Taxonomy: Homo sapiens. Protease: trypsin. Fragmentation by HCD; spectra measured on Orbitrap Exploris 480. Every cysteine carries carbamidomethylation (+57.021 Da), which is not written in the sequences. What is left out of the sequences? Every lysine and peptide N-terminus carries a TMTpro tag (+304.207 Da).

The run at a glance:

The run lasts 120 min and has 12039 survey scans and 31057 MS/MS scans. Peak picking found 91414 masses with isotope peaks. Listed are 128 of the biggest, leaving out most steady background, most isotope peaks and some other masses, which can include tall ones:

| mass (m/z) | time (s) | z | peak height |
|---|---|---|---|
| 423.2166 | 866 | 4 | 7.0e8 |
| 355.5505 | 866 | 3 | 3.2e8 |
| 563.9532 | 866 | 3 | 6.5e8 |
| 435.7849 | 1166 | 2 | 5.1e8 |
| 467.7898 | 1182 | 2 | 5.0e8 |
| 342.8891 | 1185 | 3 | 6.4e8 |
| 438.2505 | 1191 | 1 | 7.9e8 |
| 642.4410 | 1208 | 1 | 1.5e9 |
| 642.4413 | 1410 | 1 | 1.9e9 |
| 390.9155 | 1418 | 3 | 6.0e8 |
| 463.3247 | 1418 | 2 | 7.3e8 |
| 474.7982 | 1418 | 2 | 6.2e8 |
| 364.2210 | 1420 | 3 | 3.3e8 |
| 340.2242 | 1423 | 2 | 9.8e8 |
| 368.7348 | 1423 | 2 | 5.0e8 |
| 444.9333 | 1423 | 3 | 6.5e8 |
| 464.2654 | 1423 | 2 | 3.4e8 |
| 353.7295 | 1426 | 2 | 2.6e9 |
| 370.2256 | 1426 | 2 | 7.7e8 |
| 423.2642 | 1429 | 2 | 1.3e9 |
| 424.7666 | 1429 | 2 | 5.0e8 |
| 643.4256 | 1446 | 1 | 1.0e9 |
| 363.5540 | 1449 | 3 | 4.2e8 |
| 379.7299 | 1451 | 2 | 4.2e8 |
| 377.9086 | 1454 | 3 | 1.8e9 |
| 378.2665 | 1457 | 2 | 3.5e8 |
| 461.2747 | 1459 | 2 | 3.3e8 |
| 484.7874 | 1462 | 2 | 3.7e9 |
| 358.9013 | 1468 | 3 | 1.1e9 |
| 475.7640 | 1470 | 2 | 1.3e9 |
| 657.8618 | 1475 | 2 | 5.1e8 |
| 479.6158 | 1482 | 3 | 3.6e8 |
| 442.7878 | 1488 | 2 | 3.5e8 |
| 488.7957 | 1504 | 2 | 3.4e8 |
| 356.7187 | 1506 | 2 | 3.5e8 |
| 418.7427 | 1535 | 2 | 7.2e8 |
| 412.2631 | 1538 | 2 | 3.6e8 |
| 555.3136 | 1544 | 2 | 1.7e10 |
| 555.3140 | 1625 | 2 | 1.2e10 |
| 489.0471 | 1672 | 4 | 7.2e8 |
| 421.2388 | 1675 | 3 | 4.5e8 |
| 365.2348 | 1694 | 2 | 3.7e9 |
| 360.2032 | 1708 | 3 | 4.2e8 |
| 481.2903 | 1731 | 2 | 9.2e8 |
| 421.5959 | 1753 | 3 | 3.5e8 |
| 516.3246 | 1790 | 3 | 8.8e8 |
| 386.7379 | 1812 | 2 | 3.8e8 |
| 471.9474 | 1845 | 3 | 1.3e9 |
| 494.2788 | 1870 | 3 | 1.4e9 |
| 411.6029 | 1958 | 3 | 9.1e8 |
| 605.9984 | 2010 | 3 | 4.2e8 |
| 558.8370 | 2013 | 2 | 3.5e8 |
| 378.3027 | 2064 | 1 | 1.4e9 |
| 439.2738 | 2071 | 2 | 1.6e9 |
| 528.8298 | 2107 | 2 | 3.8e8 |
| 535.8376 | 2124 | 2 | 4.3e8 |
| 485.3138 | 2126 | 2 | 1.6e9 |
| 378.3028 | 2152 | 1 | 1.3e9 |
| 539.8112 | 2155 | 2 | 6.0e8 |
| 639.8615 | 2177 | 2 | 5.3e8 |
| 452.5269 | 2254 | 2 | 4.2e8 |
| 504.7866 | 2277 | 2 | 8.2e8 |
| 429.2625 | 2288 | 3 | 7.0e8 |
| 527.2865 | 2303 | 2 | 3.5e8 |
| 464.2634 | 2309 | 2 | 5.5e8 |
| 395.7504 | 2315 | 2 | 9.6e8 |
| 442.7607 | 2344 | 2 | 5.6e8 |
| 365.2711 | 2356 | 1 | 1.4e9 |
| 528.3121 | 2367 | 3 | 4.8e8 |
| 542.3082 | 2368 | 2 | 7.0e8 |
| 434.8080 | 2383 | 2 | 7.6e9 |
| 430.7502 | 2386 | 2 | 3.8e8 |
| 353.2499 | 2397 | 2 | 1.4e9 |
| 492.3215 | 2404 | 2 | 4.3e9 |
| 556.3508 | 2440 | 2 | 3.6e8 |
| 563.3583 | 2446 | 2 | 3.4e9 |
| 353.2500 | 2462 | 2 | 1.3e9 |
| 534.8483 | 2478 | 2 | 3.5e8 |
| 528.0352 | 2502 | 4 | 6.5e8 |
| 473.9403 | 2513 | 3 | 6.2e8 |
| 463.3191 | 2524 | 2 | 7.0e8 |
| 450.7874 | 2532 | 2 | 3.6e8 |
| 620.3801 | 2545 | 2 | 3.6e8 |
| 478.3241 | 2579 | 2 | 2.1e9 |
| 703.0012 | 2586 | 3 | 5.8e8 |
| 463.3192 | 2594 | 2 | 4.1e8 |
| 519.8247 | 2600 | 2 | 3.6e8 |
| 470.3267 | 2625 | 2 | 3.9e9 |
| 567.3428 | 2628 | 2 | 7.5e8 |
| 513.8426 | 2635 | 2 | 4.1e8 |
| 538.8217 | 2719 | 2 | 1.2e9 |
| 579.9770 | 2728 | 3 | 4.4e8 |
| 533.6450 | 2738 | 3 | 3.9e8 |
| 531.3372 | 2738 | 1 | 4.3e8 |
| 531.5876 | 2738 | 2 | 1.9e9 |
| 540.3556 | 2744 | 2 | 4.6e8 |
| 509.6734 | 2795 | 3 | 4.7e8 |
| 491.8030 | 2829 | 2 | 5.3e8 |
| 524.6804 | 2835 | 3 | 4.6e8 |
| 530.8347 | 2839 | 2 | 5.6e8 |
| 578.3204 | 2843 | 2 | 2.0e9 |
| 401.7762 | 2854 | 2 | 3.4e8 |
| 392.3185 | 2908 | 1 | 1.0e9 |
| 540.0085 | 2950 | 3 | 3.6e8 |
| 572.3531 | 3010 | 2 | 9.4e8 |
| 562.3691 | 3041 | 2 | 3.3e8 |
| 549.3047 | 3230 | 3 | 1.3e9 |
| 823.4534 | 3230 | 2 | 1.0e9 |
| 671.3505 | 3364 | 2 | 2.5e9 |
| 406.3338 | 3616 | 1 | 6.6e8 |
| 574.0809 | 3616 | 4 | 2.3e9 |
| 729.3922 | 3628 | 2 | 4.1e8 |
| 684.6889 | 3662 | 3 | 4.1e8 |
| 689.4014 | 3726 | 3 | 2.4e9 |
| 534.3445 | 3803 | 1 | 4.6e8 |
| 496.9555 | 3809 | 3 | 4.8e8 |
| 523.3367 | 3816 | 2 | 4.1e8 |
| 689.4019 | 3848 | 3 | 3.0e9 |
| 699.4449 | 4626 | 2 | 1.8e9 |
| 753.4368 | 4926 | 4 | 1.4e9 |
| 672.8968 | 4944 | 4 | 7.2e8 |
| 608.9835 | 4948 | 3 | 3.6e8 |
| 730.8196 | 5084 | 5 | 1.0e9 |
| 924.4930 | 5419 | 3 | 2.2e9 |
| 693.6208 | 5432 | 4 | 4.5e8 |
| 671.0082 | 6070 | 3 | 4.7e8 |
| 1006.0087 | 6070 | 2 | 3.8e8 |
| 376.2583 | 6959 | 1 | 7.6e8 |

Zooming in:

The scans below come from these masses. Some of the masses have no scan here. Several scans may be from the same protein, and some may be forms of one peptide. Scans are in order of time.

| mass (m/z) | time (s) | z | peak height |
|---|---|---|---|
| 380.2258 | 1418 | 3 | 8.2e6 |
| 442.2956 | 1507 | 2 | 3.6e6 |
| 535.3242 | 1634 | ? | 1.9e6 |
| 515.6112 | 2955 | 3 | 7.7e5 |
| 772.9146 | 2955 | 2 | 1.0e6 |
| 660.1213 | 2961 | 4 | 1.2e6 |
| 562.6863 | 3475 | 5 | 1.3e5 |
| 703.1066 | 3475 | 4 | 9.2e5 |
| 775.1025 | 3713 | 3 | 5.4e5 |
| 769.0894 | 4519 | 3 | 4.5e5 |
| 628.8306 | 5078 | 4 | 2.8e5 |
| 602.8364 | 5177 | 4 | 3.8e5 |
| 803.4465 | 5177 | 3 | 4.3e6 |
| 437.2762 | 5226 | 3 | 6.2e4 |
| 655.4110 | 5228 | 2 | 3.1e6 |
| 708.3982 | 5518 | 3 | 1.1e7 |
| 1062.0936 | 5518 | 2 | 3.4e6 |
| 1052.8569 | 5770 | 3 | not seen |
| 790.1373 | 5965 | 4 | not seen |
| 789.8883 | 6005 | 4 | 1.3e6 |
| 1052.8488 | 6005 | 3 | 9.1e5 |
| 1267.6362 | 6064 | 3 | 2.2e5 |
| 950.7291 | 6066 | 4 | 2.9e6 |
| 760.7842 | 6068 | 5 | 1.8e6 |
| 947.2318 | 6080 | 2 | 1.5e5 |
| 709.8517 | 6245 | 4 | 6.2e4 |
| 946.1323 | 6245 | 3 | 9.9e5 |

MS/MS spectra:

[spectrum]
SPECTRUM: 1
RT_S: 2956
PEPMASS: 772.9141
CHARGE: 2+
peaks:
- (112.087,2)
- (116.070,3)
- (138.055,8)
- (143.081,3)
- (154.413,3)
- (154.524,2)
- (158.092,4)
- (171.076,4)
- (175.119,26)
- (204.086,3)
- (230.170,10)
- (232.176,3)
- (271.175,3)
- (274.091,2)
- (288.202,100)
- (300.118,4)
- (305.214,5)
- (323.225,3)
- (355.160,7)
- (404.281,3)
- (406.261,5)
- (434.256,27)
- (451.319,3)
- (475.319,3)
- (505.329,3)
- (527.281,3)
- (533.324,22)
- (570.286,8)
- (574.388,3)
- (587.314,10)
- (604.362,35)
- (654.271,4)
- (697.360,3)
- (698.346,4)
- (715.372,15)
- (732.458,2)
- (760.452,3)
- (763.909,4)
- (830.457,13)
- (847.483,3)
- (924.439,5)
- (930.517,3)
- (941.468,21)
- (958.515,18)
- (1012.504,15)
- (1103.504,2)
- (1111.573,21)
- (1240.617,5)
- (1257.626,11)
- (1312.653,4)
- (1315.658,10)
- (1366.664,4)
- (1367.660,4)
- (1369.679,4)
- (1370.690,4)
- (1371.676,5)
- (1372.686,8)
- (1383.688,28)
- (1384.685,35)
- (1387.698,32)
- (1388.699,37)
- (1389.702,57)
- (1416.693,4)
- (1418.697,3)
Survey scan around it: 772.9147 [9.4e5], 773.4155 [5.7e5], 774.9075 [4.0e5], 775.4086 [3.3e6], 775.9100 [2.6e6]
Annotated peaks: 112.09: imm. R-17; 158.09: y1-17; 175.12: y1; 271.18: y2-17; 288.20: y2; 300.12: int. PSD; 305.21: intact tag; 355.16: int. PEQ; 406.26: a1; 434.26: b1; 505.33: a2; 533.32: b2; 570.29: y5-17; 587.31: y5; 604.36: b3; 654.27: int. PEQPSD; 697.36: y6-18; 698.35: y6-17; 715.37: y6; 763.91: prec-18^2; 830.46: b5; 924.44: y8-17; 930.52: a6; 941.47: y8; 958.52: b6; 1012.50: y9; 1111.57: y10; 1257.63: b9
Suggested sequence: EVAPEQPSDLR
Confidence: firm, 99%
From: Matrix metalloproteinase-23 (MMP23B, O75900)

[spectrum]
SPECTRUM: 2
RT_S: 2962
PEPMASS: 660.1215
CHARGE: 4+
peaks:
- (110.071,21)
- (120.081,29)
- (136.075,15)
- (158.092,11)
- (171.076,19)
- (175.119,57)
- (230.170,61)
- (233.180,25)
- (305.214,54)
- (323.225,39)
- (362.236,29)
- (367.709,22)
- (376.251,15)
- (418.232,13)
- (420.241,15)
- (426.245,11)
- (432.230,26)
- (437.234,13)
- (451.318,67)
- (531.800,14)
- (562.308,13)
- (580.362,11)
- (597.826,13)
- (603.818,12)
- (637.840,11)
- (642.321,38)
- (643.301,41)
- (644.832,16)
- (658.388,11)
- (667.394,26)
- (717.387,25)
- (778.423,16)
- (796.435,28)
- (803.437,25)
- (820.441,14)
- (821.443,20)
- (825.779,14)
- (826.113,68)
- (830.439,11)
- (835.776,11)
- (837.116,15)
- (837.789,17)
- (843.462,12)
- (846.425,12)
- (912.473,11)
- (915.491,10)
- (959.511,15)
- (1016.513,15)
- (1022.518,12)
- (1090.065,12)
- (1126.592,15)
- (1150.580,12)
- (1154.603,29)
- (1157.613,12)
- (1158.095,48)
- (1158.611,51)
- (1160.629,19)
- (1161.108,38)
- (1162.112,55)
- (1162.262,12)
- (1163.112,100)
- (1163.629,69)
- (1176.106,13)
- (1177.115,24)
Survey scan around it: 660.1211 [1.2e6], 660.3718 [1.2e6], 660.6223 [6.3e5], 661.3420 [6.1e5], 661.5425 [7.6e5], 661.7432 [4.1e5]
Annotated peaks: 120.08: imm. F; 305.21: intact tag; 367.71: b4^2; 376.25: b1; 432.23: b5^2; 451.32: y1; 562.31: b7^2; 580.36: y2; 597.83: b8^2; 658.39: y6^2; 667.39: y3; 717.39: b4-17; 778.42: y4-18; 796.44: y4; 846.43: b5-17; 959.51: b6-17
Suggested sequence: ASRDEIFAQSKESEK
Confidence: firm, 99%
From: Myosin-10 (MYH10, P35580)

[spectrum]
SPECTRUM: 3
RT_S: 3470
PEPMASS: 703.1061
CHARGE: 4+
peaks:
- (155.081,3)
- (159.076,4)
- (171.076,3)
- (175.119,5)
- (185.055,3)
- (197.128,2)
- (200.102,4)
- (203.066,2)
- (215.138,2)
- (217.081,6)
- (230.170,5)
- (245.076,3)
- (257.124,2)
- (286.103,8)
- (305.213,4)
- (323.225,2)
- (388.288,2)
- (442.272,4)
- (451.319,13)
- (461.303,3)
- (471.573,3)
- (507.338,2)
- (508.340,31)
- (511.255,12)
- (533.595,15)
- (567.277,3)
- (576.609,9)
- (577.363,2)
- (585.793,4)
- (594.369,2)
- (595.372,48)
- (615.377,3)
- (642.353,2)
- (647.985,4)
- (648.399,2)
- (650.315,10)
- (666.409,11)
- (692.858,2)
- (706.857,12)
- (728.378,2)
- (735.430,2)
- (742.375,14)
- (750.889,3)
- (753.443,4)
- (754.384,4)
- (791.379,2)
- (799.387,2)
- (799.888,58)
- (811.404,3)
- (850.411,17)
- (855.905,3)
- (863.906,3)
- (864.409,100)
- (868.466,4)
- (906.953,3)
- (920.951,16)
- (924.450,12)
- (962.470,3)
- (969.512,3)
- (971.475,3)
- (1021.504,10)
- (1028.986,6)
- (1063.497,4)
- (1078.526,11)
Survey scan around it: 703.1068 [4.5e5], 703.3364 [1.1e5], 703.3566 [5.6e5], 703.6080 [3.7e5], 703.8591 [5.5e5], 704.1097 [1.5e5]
Annotated peaks: 159.08: int. SA; 185.06: int. N(deam)S-18; 197.13: int. IT-18; 203.07: int. N(deam)S; 215.14: int. IT; 217.08: int. TN(deam); 245.08: int. DE; 305.21: intact tag; 442.27: b1; 451.32: y1; 471.57: b9^3; 508.34: y2; 533.60: b11^3; 576.61: b12^3; 577.36: y3-18; 585.79: b7^2; 595.37: y3; 642.35: b3; 647.99: b14^3; 648.40: y4-18; 650.32: b8^2; 666.41: y4; 706.86: b9^2; 735.43: y5-18; 742.38: b10^2; 753.44: y5; 791.38: b11-17^2; 799.89: b11^2; 864.41: b12^2; 868.47: y6; 920.95: b13^2; 962.47: b14-18^2; 969.51: y7; 971.48: b14^2; 1028.99: b15^2; 1063.50: b16-18^2
Suggested sequence: HAEQERDELADEITN(deam)SASGK
Confidence: firm, 99%
From: Myosin-10 (MYH10, P35580)

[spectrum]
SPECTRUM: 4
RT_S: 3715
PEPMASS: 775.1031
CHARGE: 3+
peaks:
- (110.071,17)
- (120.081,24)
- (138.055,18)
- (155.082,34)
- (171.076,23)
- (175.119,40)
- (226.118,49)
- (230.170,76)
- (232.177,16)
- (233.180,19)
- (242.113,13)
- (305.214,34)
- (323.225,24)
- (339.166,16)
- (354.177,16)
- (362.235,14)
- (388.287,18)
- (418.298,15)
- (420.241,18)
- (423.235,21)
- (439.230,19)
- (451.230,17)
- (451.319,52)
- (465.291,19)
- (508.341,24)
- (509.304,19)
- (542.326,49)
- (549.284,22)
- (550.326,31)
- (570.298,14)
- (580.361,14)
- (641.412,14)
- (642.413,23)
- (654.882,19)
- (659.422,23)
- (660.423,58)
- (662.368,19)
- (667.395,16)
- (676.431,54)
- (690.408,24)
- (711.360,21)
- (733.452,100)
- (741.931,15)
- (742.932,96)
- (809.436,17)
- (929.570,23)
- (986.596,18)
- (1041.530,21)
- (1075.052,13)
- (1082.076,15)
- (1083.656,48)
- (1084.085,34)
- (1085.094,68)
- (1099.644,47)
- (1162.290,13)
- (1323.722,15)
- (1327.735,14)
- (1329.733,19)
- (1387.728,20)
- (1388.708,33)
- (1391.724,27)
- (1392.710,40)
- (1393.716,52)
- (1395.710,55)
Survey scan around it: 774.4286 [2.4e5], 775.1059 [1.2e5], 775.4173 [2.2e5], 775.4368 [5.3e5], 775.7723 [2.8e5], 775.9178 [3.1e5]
Relative to scan 2, the neutral mass is about 314.17 Da lighter. The peaks in common include that scan's y1, y2 and y3.
Annotated peaks: 120.08: imm. F; 305.21: intact tag; 420.24: b1; 451.32: y1; 549.28: b2; 580.36: y2; 662.37: b3; 667.40: y3; 809.44: b4
Suggested sequence: DEIFAQSKESEK
Confidence: good, 90%
From: Myosin-10 (MYH10, P35580)

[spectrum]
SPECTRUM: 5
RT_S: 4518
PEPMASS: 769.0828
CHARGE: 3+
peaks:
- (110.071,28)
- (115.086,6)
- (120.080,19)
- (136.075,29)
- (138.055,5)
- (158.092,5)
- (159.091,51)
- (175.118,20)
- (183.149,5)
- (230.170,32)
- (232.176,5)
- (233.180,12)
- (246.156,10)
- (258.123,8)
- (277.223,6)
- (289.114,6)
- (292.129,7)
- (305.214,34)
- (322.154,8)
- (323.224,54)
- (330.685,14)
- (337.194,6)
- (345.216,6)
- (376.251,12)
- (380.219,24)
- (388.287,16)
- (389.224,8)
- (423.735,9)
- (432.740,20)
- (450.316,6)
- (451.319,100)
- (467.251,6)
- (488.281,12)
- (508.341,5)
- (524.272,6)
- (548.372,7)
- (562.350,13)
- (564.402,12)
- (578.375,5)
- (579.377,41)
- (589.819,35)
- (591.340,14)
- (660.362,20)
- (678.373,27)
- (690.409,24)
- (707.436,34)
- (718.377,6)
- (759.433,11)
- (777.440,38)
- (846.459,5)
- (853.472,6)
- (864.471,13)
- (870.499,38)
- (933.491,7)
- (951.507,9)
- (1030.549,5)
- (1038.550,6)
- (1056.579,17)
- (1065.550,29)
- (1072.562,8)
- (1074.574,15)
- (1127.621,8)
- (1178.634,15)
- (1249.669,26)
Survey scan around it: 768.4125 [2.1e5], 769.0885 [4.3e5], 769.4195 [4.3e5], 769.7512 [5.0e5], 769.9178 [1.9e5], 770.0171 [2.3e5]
Annotated peaks: 136.08: imm. Y; 159.09: imm. W; 258.12: int. AW; 289.11: int. SSN; 292.13: int. YQ; 305.21: intact tag; 376.25: b1; 451.32: y1; 562.35: y2-17; 579.38: y2; 591.34: b3; 660.36: b4-18; 678.37: b4; 690.41: y3-17; 707.44: y3; 759.43: b5-18; 777.44: b5; 846.46: b6-18; 853.47: y4-17; 864.47: b6; 870.50: y4; 933.49: b7-18; 951.51: b7; 1056.58: y5; 1065.55: b8; 1127.62: y6; 1178.63: b9; 1249.67: b10
Suggested sequence: ASQSVSSNLAWYQQK
Confidence: firm, 99%
From: Immunoglobulin kappa variable 3D-15 (IGKV3D-15, A0A087WSY6) (or a close relative)

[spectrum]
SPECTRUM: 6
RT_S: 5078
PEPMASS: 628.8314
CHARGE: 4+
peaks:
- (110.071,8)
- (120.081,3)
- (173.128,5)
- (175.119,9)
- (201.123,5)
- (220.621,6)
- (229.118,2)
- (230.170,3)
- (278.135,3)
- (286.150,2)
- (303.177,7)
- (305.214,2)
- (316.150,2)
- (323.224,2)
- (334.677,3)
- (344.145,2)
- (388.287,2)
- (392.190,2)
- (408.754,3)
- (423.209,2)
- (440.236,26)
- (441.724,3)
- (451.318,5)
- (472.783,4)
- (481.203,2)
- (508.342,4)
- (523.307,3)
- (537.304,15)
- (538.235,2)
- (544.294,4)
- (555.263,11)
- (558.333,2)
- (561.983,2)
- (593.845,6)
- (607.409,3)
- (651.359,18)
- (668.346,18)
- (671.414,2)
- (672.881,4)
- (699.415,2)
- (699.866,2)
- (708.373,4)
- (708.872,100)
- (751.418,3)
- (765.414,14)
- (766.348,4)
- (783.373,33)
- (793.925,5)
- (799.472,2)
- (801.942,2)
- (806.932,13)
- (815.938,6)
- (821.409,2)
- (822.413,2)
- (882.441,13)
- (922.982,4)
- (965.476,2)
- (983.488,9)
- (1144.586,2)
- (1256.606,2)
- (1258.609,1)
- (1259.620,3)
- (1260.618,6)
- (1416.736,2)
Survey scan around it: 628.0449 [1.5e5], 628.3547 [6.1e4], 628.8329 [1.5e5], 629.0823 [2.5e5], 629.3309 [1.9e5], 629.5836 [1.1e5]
Annotated peaks: 110.07: imm. H; 173.13: int. TV-28; 175.12: y1; 201.12: int. TV; 220.62: y3^2; 229.12: int. LD; 278.14: y4^2; 286.15: y2-17; 303.18: y2; 305.21: intact tag; 316.15: int. TVD; 334.68: y5^2; 344.15: int. LDD; 392.19: y6^2; 408.75: b4^2; 423.21: y3-17; 440.24: y3; 441.72: y7^2; 472.78: b5^2; 481.20: int. DLDH; 537.30: b6^2; 538.24: y4-17; 555.26: y4; 558.33: b2-17; 593.85: b7^2; 651.36: b8^2; 668.35: y5; 671.41: b3-17; 699.87: b9-18^2; 708.87: b9^2; 765.41: b10^2; 766.35: y6-17; 783.37: y6; 799.47: b4-17; 806.93: b11-18^2; 815.94: b11^2; 882.44: y7; 922.98: b13^2; 965.48: y8-18; 983.49: y8; 1416.74: b9
Suggested sequence: NRLQQELDDLTVDLDHQR
Confidence: firm, 99%
From: Myosin-10 (MYH10, P35580)

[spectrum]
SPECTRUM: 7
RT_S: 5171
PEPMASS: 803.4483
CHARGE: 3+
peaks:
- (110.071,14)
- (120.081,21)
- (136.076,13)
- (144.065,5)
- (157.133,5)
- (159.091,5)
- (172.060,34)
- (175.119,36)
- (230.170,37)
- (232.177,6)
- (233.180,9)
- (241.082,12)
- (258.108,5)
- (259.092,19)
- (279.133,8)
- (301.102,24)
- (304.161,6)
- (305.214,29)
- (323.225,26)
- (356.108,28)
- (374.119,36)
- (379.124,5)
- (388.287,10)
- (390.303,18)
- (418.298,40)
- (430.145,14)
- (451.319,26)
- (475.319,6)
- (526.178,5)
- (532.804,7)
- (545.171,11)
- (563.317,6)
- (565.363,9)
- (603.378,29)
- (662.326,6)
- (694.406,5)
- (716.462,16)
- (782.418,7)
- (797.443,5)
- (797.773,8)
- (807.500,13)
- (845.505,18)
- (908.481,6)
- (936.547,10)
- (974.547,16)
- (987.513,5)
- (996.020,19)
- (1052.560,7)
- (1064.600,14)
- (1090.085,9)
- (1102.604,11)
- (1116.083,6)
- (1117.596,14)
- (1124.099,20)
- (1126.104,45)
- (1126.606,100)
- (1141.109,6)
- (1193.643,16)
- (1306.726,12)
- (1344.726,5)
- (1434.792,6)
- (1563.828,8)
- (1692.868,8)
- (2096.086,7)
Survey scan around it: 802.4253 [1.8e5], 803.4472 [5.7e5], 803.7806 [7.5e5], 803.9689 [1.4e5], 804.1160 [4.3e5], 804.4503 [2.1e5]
Annotated peaks: 175.12: y1; 304.16: y2; 305.21: intact tag; 390.30: a1; 418.30: b1; 475.32: b2; 532.80: y6^2; 603.38: b3; 716.46: b4; 782.42: y10^2; 797.44: prec-18^3; 797.77: prec-17^3; 807.50: y4; 845.51: b5; 936.55: y5; 974.55: b6; 987.51: y14-17^2; 996.02: y14^2; 1064.60: y6; 1102.60: b7; 1193.64: y7; 1306.73: y8; 1344.73: b9; 1434.79: y9; 1563.83: y10; 1692.87: y11
Suggested sequence: IGQLEEQLEQEAKER
Confidence: firm, 99%
From: Myosin-10 (MYH10, P35580)

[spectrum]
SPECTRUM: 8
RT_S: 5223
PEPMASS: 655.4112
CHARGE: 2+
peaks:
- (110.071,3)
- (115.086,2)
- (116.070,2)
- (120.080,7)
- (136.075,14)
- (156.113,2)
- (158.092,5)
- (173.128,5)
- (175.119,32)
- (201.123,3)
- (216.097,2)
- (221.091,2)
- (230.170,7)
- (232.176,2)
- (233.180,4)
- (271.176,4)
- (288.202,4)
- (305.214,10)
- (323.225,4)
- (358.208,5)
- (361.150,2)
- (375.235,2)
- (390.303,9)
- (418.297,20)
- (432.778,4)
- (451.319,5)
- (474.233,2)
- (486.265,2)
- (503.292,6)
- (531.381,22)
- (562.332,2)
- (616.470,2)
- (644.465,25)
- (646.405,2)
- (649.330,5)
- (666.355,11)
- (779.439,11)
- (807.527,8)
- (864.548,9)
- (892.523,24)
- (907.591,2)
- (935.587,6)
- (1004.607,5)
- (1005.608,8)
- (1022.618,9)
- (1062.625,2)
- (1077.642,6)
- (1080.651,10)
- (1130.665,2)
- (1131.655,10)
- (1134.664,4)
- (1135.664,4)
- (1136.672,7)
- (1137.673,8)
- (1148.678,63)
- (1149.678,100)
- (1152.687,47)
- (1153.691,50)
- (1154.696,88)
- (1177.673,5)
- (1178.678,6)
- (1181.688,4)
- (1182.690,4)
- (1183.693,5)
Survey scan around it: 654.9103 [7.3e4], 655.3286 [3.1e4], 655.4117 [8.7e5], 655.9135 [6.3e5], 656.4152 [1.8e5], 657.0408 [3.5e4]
Annotated peaks: 136.08: imm. Y; 158.09: y1-17; 175.12: y1; 216.10: int. GAS; 271.18: y2-17; 288.20: y2; 305.21: intact tag; 358.21: y3-17; 375.24: y3; 390.30: a1; 418.30: b1; 486.27: y5-17; 503.29: y5; 531.38: b2; 616.47: a3; 644.47: b3; 646.41: prec-18^2; 649.33: y6-17; 666.36: y6; 779.44: y7; 807.53: b4; 864.55: b5; 892.52: y8; 907.59: a6; 935.59: b6; 1004.61: b7-18; 1022.62: b7
Suggested sequence: LLIYGASIR
Confidence: firm, 99%
From: Immunoglobulin kappa variable 3D-15 (IGKV3D-15, A0A087WSY6)

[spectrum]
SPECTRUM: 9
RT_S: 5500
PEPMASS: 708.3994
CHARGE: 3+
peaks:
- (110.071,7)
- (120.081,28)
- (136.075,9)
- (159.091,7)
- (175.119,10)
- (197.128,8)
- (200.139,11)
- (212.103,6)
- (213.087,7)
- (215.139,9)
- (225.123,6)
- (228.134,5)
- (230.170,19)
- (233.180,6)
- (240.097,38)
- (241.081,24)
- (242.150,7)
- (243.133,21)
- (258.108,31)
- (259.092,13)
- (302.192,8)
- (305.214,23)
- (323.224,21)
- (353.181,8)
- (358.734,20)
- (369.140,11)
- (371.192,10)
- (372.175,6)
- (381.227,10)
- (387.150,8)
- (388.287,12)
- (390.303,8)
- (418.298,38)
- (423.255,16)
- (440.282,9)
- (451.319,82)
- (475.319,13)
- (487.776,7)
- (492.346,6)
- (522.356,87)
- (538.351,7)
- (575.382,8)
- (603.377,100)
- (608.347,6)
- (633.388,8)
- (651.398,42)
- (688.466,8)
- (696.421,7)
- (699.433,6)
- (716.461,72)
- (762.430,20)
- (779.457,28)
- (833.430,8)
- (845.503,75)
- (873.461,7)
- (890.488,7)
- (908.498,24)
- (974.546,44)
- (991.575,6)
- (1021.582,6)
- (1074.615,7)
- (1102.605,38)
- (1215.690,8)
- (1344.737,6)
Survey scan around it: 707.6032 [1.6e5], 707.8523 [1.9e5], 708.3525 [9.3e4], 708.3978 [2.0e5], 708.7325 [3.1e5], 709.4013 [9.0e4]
Compared with scan 7, the neutral mass is about 285.15 Da lighter. The peaks in common include scan 7's b1, b2, b3, b4, b5, b6, b7 and b9. Shifted by that mass: that scan's y4 to 522.36 (y2 here), y5 to 651.40 (y3 here), y6 to 779.46 (y4 here), y7 to 908.50 (y5 here), y8 to 1021.58 (y6 here).
Annotated peaks: 215.14: int. LE-28; 225.12: int. LE-18; 240.10: int. EQ-18; 241.08: int. EE-18; 242.15: int. QL; 243.13: int. LE; 258.11: int. EQ; 259.09: int. EE; 305.21: intact tag; 353.18: int. QLE-18; 369.14: int. EEQ-18; 371.19: int. QLE; 372.18: int. LEE; 381.23: y4-18^2; 387.15: int. EEQ; 390.30: a1; 418.30: b1; 451.32: y1; 475.32: b2; 522.36: y2; 575.38: a3; 603.38: b3; 633.39: y3-18; 651.40: y3; 688.47: a4; 699.43: b4-17; 716.46: b4; 762.43: y4-17; 779.46: y4; 845.50: b5; 890.49: y5-18; 908.50: y5; 974.55: b6; 1021.58: y6; 1074.62: a7; 1102.61: b7; 1215.69: b8; 1344.74: b9
Suggested sequence: IGQLEEQLEQEAK
Confidence: firm, 99%
From: Myosin-10 (MYH10, P35580)

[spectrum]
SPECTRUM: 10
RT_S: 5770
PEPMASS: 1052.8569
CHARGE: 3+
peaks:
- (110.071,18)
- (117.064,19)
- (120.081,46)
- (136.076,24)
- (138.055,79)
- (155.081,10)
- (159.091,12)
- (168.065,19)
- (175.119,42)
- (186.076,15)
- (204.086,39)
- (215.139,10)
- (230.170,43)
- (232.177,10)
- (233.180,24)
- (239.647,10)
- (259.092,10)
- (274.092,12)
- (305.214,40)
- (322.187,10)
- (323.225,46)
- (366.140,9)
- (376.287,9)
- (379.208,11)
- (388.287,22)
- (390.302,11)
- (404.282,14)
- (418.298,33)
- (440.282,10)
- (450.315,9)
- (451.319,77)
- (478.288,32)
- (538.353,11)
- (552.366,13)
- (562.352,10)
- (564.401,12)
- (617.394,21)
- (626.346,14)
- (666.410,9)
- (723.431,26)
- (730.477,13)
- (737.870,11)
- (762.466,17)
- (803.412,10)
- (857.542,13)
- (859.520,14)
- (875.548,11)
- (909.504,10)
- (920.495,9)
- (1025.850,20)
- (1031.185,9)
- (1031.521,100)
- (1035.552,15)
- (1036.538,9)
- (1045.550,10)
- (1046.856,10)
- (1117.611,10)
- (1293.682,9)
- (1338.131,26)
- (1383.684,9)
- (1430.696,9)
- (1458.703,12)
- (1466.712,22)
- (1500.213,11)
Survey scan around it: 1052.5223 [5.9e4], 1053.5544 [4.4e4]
Annotated peaks: 120.08: imm. F; 175.12: y1; 239.65: y3^2; 305.21: intact tag; 322.19: y2; 390.30: a1; 418.30: b1; 478.29: y3; 617.39: b3; 730.48: b4; 803.41: y6-17; 859.52: b5; 1031.19: prec-64^3; 1031.52: prec-64^3 isotope; 1045.55: y8-17; 1117.61: b7
Suggested sequence: IAQLEEELEEEQSNM(ox)ELLNDRFR via the M+1 peak
Confidence: good, 90%
From: Myosin-10 (MYH10, P35580)

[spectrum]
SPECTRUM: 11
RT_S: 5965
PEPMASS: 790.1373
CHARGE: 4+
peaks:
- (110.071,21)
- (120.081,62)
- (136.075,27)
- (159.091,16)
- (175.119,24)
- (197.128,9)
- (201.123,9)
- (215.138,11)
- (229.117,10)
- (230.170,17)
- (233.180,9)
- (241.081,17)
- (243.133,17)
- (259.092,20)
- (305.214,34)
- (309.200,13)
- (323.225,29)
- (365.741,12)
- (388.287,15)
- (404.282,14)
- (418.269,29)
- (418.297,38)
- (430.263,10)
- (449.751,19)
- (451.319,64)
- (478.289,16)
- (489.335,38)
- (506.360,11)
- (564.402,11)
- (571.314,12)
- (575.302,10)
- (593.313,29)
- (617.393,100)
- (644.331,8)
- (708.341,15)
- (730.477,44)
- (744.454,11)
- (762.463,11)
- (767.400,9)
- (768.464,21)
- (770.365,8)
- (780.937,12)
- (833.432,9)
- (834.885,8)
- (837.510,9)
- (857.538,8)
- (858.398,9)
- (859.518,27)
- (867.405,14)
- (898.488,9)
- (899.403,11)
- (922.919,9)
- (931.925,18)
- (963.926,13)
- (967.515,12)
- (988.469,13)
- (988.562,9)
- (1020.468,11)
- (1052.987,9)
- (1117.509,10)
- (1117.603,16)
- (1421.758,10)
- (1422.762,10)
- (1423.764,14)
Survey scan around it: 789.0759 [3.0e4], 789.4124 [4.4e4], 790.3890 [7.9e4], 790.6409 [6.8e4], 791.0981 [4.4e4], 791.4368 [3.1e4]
Annotated peaks: 120.08: imm. F; 175.12: y1; 201.12: int. LN(deam)-28; 215.14: int. LE-28; 229.12: int. LN(deam); 241.08: int. EE-18; 243.13: int. LE; 259.09: int. EE; 305.21: intact tag; 418.30: b1; 478.29: y3; 489.34: b2; 575.30: y4-18; 593.31: y4; 617.39: b3; 708.34: y5; 730.48: b4; 770.37: y12^2; 834.89: y13^2; 859.52: b5; 867.41: y14-64^2; 899.40: y14^2; 931.93: y15-64^2; 963.93: y15^2; 988.47: y16-64^2; 988.56: b6; 1020.47: y16^2; 1117.60: b7
Suggested sequence: IAQLEEELEEEQSNM(ox)ELLN(deam)DRFR via the M+1 peak
Confidence: good, 90%
From: Myosin-10 (MYH10, P35580)

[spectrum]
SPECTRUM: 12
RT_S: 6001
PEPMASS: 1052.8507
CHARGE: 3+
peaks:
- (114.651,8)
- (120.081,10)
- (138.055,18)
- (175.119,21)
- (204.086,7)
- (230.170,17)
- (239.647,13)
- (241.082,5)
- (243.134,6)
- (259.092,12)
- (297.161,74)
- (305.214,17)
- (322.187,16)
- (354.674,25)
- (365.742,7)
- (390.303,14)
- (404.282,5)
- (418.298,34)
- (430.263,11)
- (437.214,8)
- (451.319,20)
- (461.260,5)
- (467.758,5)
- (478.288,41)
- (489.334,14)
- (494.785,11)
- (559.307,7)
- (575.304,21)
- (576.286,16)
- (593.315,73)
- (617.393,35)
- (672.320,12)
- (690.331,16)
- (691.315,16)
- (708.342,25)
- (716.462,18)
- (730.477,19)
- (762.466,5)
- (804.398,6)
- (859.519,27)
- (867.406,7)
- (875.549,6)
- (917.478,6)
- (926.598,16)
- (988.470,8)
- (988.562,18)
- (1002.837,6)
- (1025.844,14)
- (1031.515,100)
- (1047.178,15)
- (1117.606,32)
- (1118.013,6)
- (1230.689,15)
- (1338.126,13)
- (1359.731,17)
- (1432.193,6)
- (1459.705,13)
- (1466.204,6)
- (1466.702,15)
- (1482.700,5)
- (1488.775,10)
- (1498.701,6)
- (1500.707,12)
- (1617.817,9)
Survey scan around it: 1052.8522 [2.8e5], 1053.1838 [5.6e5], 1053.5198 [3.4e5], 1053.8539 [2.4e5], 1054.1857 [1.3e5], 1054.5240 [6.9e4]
Annotated peaks: 120.08: imm. F; 175.12: y1; 239.65: y3^2; 241.08: int. EE-18; 243.13: int. LE; 259.09: int. EE; 297.16: y4^2; 305.21: intact tag; 322.19: y2; 354.67: y5^2; 390.30: a1; 418.30: b1; 461.26: y3-17; 467.76: y7^2; 478.29: y3; 489.33: b2; 575.30: y4-18; 576.29: y4-17; 593.32: y4; 617.39: b3; 690.33: y5-18; 691.32: y5-17; 708.34: y5; 730.48: b4; 804.40: y6-17; 859.52: b5; 917.48: y7-17; 988.56: b6; 1031.52: prec-64^3; 1047.18: prec-17^3; 1117.61: b7; 1230.69: b8; 1359.73: b9; 1482.70: b22-18^2; 1488.78: b10; 1617.82: b11
Suggested sequence: IAQLEEELEEEQSNM(ox)ELLN(deam)DRFR
Confidence: firm, 99%
From: Myosin-10 (MYH10, P35580)

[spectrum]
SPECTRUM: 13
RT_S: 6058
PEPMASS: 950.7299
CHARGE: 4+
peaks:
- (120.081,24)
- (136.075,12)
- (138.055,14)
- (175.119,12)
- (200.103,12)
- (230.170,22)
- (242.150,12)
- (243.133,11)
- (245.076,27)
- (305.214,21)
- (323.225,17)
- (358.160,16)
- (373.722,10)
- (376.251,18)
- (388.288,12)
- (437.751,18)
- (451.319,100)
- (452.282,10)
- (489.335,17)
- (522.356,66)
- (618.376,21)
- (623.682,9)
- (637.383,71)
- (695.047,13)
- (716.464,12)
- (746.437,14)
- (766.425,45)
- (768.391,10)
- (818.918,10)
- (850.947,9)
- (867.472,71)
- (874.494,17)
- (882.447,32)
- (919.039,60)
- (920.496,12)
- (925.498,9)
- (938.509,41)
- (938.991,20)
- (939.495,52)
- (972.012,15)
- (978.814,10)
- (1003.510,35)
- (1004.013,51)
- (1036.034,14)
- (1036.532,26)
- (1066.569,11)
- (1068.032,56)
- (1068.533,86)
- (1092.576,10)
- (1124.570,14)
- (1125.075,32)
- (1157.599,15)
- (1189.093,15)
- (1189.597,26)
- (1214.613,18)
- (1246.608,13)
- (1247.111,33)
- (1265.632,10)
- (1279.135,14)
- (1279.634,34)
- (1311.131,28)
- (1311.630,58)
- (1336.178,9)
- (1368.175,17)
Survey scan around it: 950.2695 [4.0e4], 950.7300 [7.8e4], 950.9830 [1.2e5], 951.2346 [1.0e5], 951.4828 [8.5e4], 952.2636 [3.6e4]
Annotated peaks: 200.10: int. QA; 242.15: int. QL; 243.13: int. LE; 245.08: int. ED; 305.21: intact tag; 358.16: int. VEE; 376.25: b1; 451.32: y1; 489.34: b2; 522.36: y2; 618.38: b3; 637.38: y3; 746.44: b4; 766.43: y4; 867.47: y5; 874.49: b5; 882.45: b12^2; 920.50: y6-18; 938.51: y6; 938.99: b13^2; 1003.51: b14^2; 1004.01: b14^2 isotope; 1066.57: y7; 1068.03: b15^2; 1068.53: b15^2 isotope; 1124.57: b16^2; 1125.08: b16^2 isotope; 1189.09: b17^2; 1189.60: b17^2 isotope; 1214.61: b8-17; 1246.61: b18^2; 1247.11: b18^2 isotope; 1311.13: b19^2; 1311.63: b19^2 isotope
Suggested sequence: ALEQQVEEM(ox)RTQLEELEDELQATEDAK
Confidence: firm, 99%
From: Myosin-10 (MYH10, P35580)

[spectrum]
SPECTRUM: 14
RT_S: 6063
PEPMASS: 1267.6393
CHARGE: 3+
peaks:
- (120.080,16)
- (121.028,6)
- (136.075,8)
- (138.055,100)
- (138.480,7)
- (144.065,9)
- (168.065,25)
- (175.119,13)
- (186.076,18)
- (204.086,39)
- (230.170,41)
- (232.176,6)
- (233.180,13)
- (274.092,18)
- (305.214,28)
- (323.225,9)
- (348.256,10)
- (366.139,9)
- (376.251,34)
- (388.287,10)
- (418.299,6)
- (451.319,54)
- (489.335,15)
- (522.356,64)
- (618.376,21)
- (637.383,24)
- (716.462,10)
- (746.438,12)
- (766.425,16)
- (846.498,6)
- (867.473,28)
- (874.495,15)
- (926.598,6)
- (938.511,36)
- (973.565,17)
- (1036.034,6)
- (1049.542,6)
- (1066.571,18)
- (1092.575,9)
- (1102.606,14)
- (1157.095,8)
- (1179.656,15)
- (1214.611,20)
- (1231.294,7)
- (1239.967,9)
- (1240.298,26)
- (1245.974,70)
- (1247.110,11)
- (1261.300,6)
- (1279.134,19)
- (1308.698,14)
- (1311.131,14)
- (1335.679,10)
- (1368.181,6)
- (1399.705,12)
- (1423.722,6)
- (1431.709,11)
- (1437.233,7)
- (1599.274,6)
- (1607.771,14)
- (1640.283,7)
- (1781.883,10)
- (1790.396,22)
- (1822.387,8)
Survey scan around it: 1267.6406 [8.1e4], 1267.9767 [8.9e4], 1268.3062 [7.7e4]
Annotated peaks: 305.21: intact tag; 348.26: a1; 376.25: b1; 451.32: y1; 489.34: b2; 522.36: y2; 618.38: b3; 637.38: y3; 746.44: b4; 766.43: y4; 846.50: a5; 867.47: y5; 874.50: b5; 938.51: y6; 973.57: b6; 1049.54: y7-17; 1066.57: y7; 1102.61: b7; 1179.66: y8; 1214.61: b8-17; 1245.97: prec-64^3; 1261.30: prec-18^3; 1308.70: y9; 1311.13: b19^2; 1423.72: y10; 1431.71: b21^2
Suggested sequence: ALEQQVEEM(ox)RTQLEELEDELQATEDAK via the M+1 peak
Confidence: firm, 99%
From: Myosin-10 (MYH10, P35580)

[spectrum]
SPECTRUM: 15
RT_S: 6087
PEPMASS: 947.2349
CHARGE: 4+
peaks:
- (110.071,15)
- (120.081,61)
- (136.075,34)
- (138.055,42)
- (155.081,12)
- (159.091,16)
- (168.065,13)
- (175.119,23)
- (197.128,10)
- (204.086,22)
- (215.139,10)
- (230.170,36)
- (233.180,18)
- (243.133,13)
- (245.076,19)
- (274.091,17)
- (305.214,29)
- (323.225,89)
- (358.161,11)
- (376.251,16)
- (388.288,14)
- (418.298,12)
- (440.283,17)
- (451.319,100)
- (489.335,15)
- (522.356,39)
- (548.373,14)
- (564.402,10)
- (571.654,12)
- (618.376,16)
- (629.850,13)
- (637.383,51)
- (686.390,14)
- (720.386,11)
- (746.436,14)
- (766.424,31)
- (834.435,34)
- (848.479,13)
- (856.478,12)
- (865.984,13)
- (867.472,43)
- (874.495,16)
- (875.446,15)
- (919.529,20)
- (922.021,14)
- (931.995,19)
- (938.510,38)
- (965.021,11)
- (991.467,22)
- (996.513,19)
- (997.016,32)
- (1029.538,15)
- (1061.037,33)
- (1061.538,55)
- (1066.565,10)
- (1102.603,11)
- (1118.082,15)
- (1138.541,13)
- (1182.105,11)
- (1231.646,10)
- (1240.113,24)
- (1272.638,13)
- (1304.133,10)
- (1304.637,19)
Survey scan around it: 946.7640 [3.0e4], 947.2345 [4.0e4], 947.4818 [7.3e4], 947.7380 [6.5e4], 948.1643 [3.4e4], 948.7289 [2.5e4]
Annotated peaks: 305.21: intact tag; 358.16: int. VEE; 376.25: b1; 451.32: y1; 489.34: b2; 522.36: y2; 618.38: b3; 637.38: y3; 746.44: b4; 766.42: y4; 856.48: b5-18; 867.47: y5; 874.50: b5; 938.51: y6; 1066.57: y7; 1102.60: b7; 1231.65: b8
Suggested sequence: ALEQQVEEMRTQLEELEDELQATEDAK via the M+2 peak
Confidence: firm, 99%
From: Myosin-10 (MYH10, P35580)

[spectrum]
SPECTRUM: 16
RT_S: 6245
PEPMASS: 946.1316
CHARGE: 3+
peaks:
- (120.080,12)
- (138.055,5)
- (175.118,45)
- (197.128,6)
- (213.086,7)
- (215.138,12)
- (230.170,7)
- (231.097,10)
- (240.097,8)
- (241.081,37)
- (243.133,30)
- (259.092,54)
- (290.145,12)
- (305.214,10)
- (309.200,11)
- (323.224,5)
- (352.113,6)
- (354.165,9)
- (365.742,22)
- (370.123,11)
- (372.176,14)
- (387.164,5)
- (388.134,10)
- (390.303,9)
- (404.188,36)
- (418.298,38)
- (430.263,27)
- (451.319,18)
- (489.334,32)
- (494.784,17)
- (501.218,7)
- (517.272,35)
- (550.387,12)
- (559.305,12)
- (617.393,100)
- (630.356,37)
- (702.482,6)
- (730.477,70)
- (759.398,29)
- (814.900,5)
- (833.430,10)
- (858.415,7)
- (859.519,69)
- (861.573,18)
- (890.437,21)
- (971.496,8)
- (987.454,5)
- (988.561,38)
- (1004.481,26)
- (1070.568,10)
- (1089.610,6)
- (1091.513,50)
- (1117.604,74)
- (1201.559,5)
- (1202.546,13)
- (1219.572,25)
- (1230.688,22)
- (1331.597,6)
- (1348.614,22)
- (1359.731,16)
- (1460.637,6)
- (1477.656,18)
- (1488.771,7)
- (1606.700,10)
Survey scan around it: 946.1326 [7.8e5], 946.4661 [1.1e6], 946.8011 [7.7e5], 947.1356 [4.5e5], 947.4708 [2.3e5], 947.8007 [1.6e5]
Against scan 12, this peptide measures about 320.16 Da lighter. Recurring here: that scan's b4, b5, b6, b7, b8, b9, b10 and y1.
Annotated peaks: 175.12: y1; 215.14: int. LE-28; 231.10: int. EE-28; 241.08: int. EE-18; 243.13: int. LE; 259.09: int. EE; 290.15: y2; 305.21: intact tag; 354.17: int. LEE-18; 370.12: int. EEE-18; 372.18: int. LEE; 387.16: y3-17; 388.13: int. EEE; 390.30: a1; 404.19: y3; 418.30: b1; 489.33: b2; 501.22: int. LEEE; 517.27: y4; 617.39: b3; 630.36: y5; 702.48: a4; 730.48: b4; 759.40: y6; 859.52: b5; 890.44: y7; 987.45: y8-17; 988.56: b6; 1004.48: y8; 1089.61: a7; 1091.51: y9; 1117.60: b7; 1201.56: y10-18; 1202.55: y10-17; 1219.57: y10; 1230.69: b8; 1331.60: y11-17; 1348.61: y11; 1359.73: b9; 1460.64: y12-17; 1477.66: y12; 1488.77: b10; 1606.70: y13
Suggested sequence: IAQLEEELEEEQSNMELLNDR
Confidence: firm, 99%
From: Myosin-10 (MYH10, P35580)

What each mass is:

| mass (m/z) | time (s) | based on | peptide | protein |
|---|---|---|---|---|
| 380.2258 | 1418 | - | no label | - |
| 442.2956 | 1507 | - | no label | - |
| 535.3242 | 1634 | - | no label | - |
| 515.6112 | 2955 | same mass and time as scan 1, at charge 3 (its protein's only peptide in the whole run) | EVAPEQPSDLR | MMP23B (rests on one peptide) |
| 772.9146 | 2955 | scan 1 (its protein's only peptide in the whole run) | EVAPEQPSDLR | MMP23B (rests on one peptide) |
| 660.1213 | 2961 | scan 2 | ASRDEIFAQSKESEK | MYH10 |
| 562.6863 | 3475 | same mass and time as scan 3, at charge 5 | HAEQERDELADEITN(deam)SASGK | MYH10 |
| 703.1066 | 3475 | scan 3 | HAEQERDELADEITN(deam)SASGK | MYH10 |
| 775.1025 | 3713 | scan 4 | DEIFAQSKESEK | MYH10 |
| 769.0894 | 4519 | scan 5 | ASQSVSSNLAWYQQK | IGKV3D-15 (or a close relative) |
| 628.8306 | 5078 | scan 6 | NRLQQELDDLTVDLDHQR | MYH10 |
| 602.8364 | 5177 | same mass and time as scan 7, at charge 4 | IGQLEEQLEQEAKER | MYH10 |
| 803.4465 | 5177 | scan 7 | IGQLEEQLEQEAKER | MYH10 |
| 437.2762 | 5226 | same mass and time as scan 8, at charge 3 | LLIYGASIR | IGKV3D-15 |
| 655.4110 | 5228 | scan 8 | LLIYGASIR | IGKV3D-15 |
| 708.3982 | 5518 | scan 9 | IGQLEEQLEQEAK | MYH10 |
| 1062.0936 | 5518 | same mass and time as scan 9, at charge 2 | IGQLEEQLEQEAK | MYH10 |
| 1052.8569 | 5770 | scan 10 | IAQLEEELEEEQSNM(ox)ELLNDRFR via the M+1 peak | MYH10 |
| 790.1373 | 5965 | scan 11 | IAQLEEELEEEQSNM(ox)ELLN(deam)DRFR via the M+1 peak | MYH10 |
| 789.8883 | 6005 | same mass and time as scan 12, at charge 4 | IAQLEEELEEEQSNM(ox)ELLN(deam)DRFR | MYH10 |
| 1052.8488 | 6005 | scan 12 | IAQLEEELEEEQSNM(ox)ELLN(deam)DRFR | MYH10 |
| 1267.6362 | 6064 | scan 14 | ALEQQVEEM(ox)RTQLEELEDELQATEDAK via the M+1 peak | MYH10 |
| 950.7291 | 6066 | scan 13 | ALEQQVEEM(ox)RTQLEELEDELQATEDAK | MYH10 |
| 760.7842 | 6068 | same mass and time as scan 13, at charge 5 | ALEQQVEEM(ox)RTQLEELEDELQATEDAK | MYH10 |
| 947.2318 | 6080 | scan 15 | ALEQQVEEMRTQLEELEDELQATEDAK via the M+2 peak | MYH10 |
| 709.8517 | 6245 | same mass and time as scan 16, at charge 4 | IAQLEEELEEEQSNMELLNDR | MYH10 |
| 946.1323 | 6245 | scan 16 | IAQLEEELEEEQSNMELLNDR | MYH10 |

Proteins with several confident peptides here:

- Scans 2, 3, 4, 6, 7, 9, 10, 11, 12, 13, 14, 15 and 16: 9 peptides of Myosin-10 (MYH10, P35580). These scans cover residues 1423-1440, 1536-1562, 1666-1680, 1705-1724, 1738-1760 and 1823-1837 of its 1976 residues.
- Scans 5 and 8: 2 peptides of Immunoglobulin kappa variable 3D-15 (IGKV3D-15, A0A087WSY6). These scans cover residues 45-59 and 66-74 of its 115 residues. 1 of the peptides could also come from a close relative.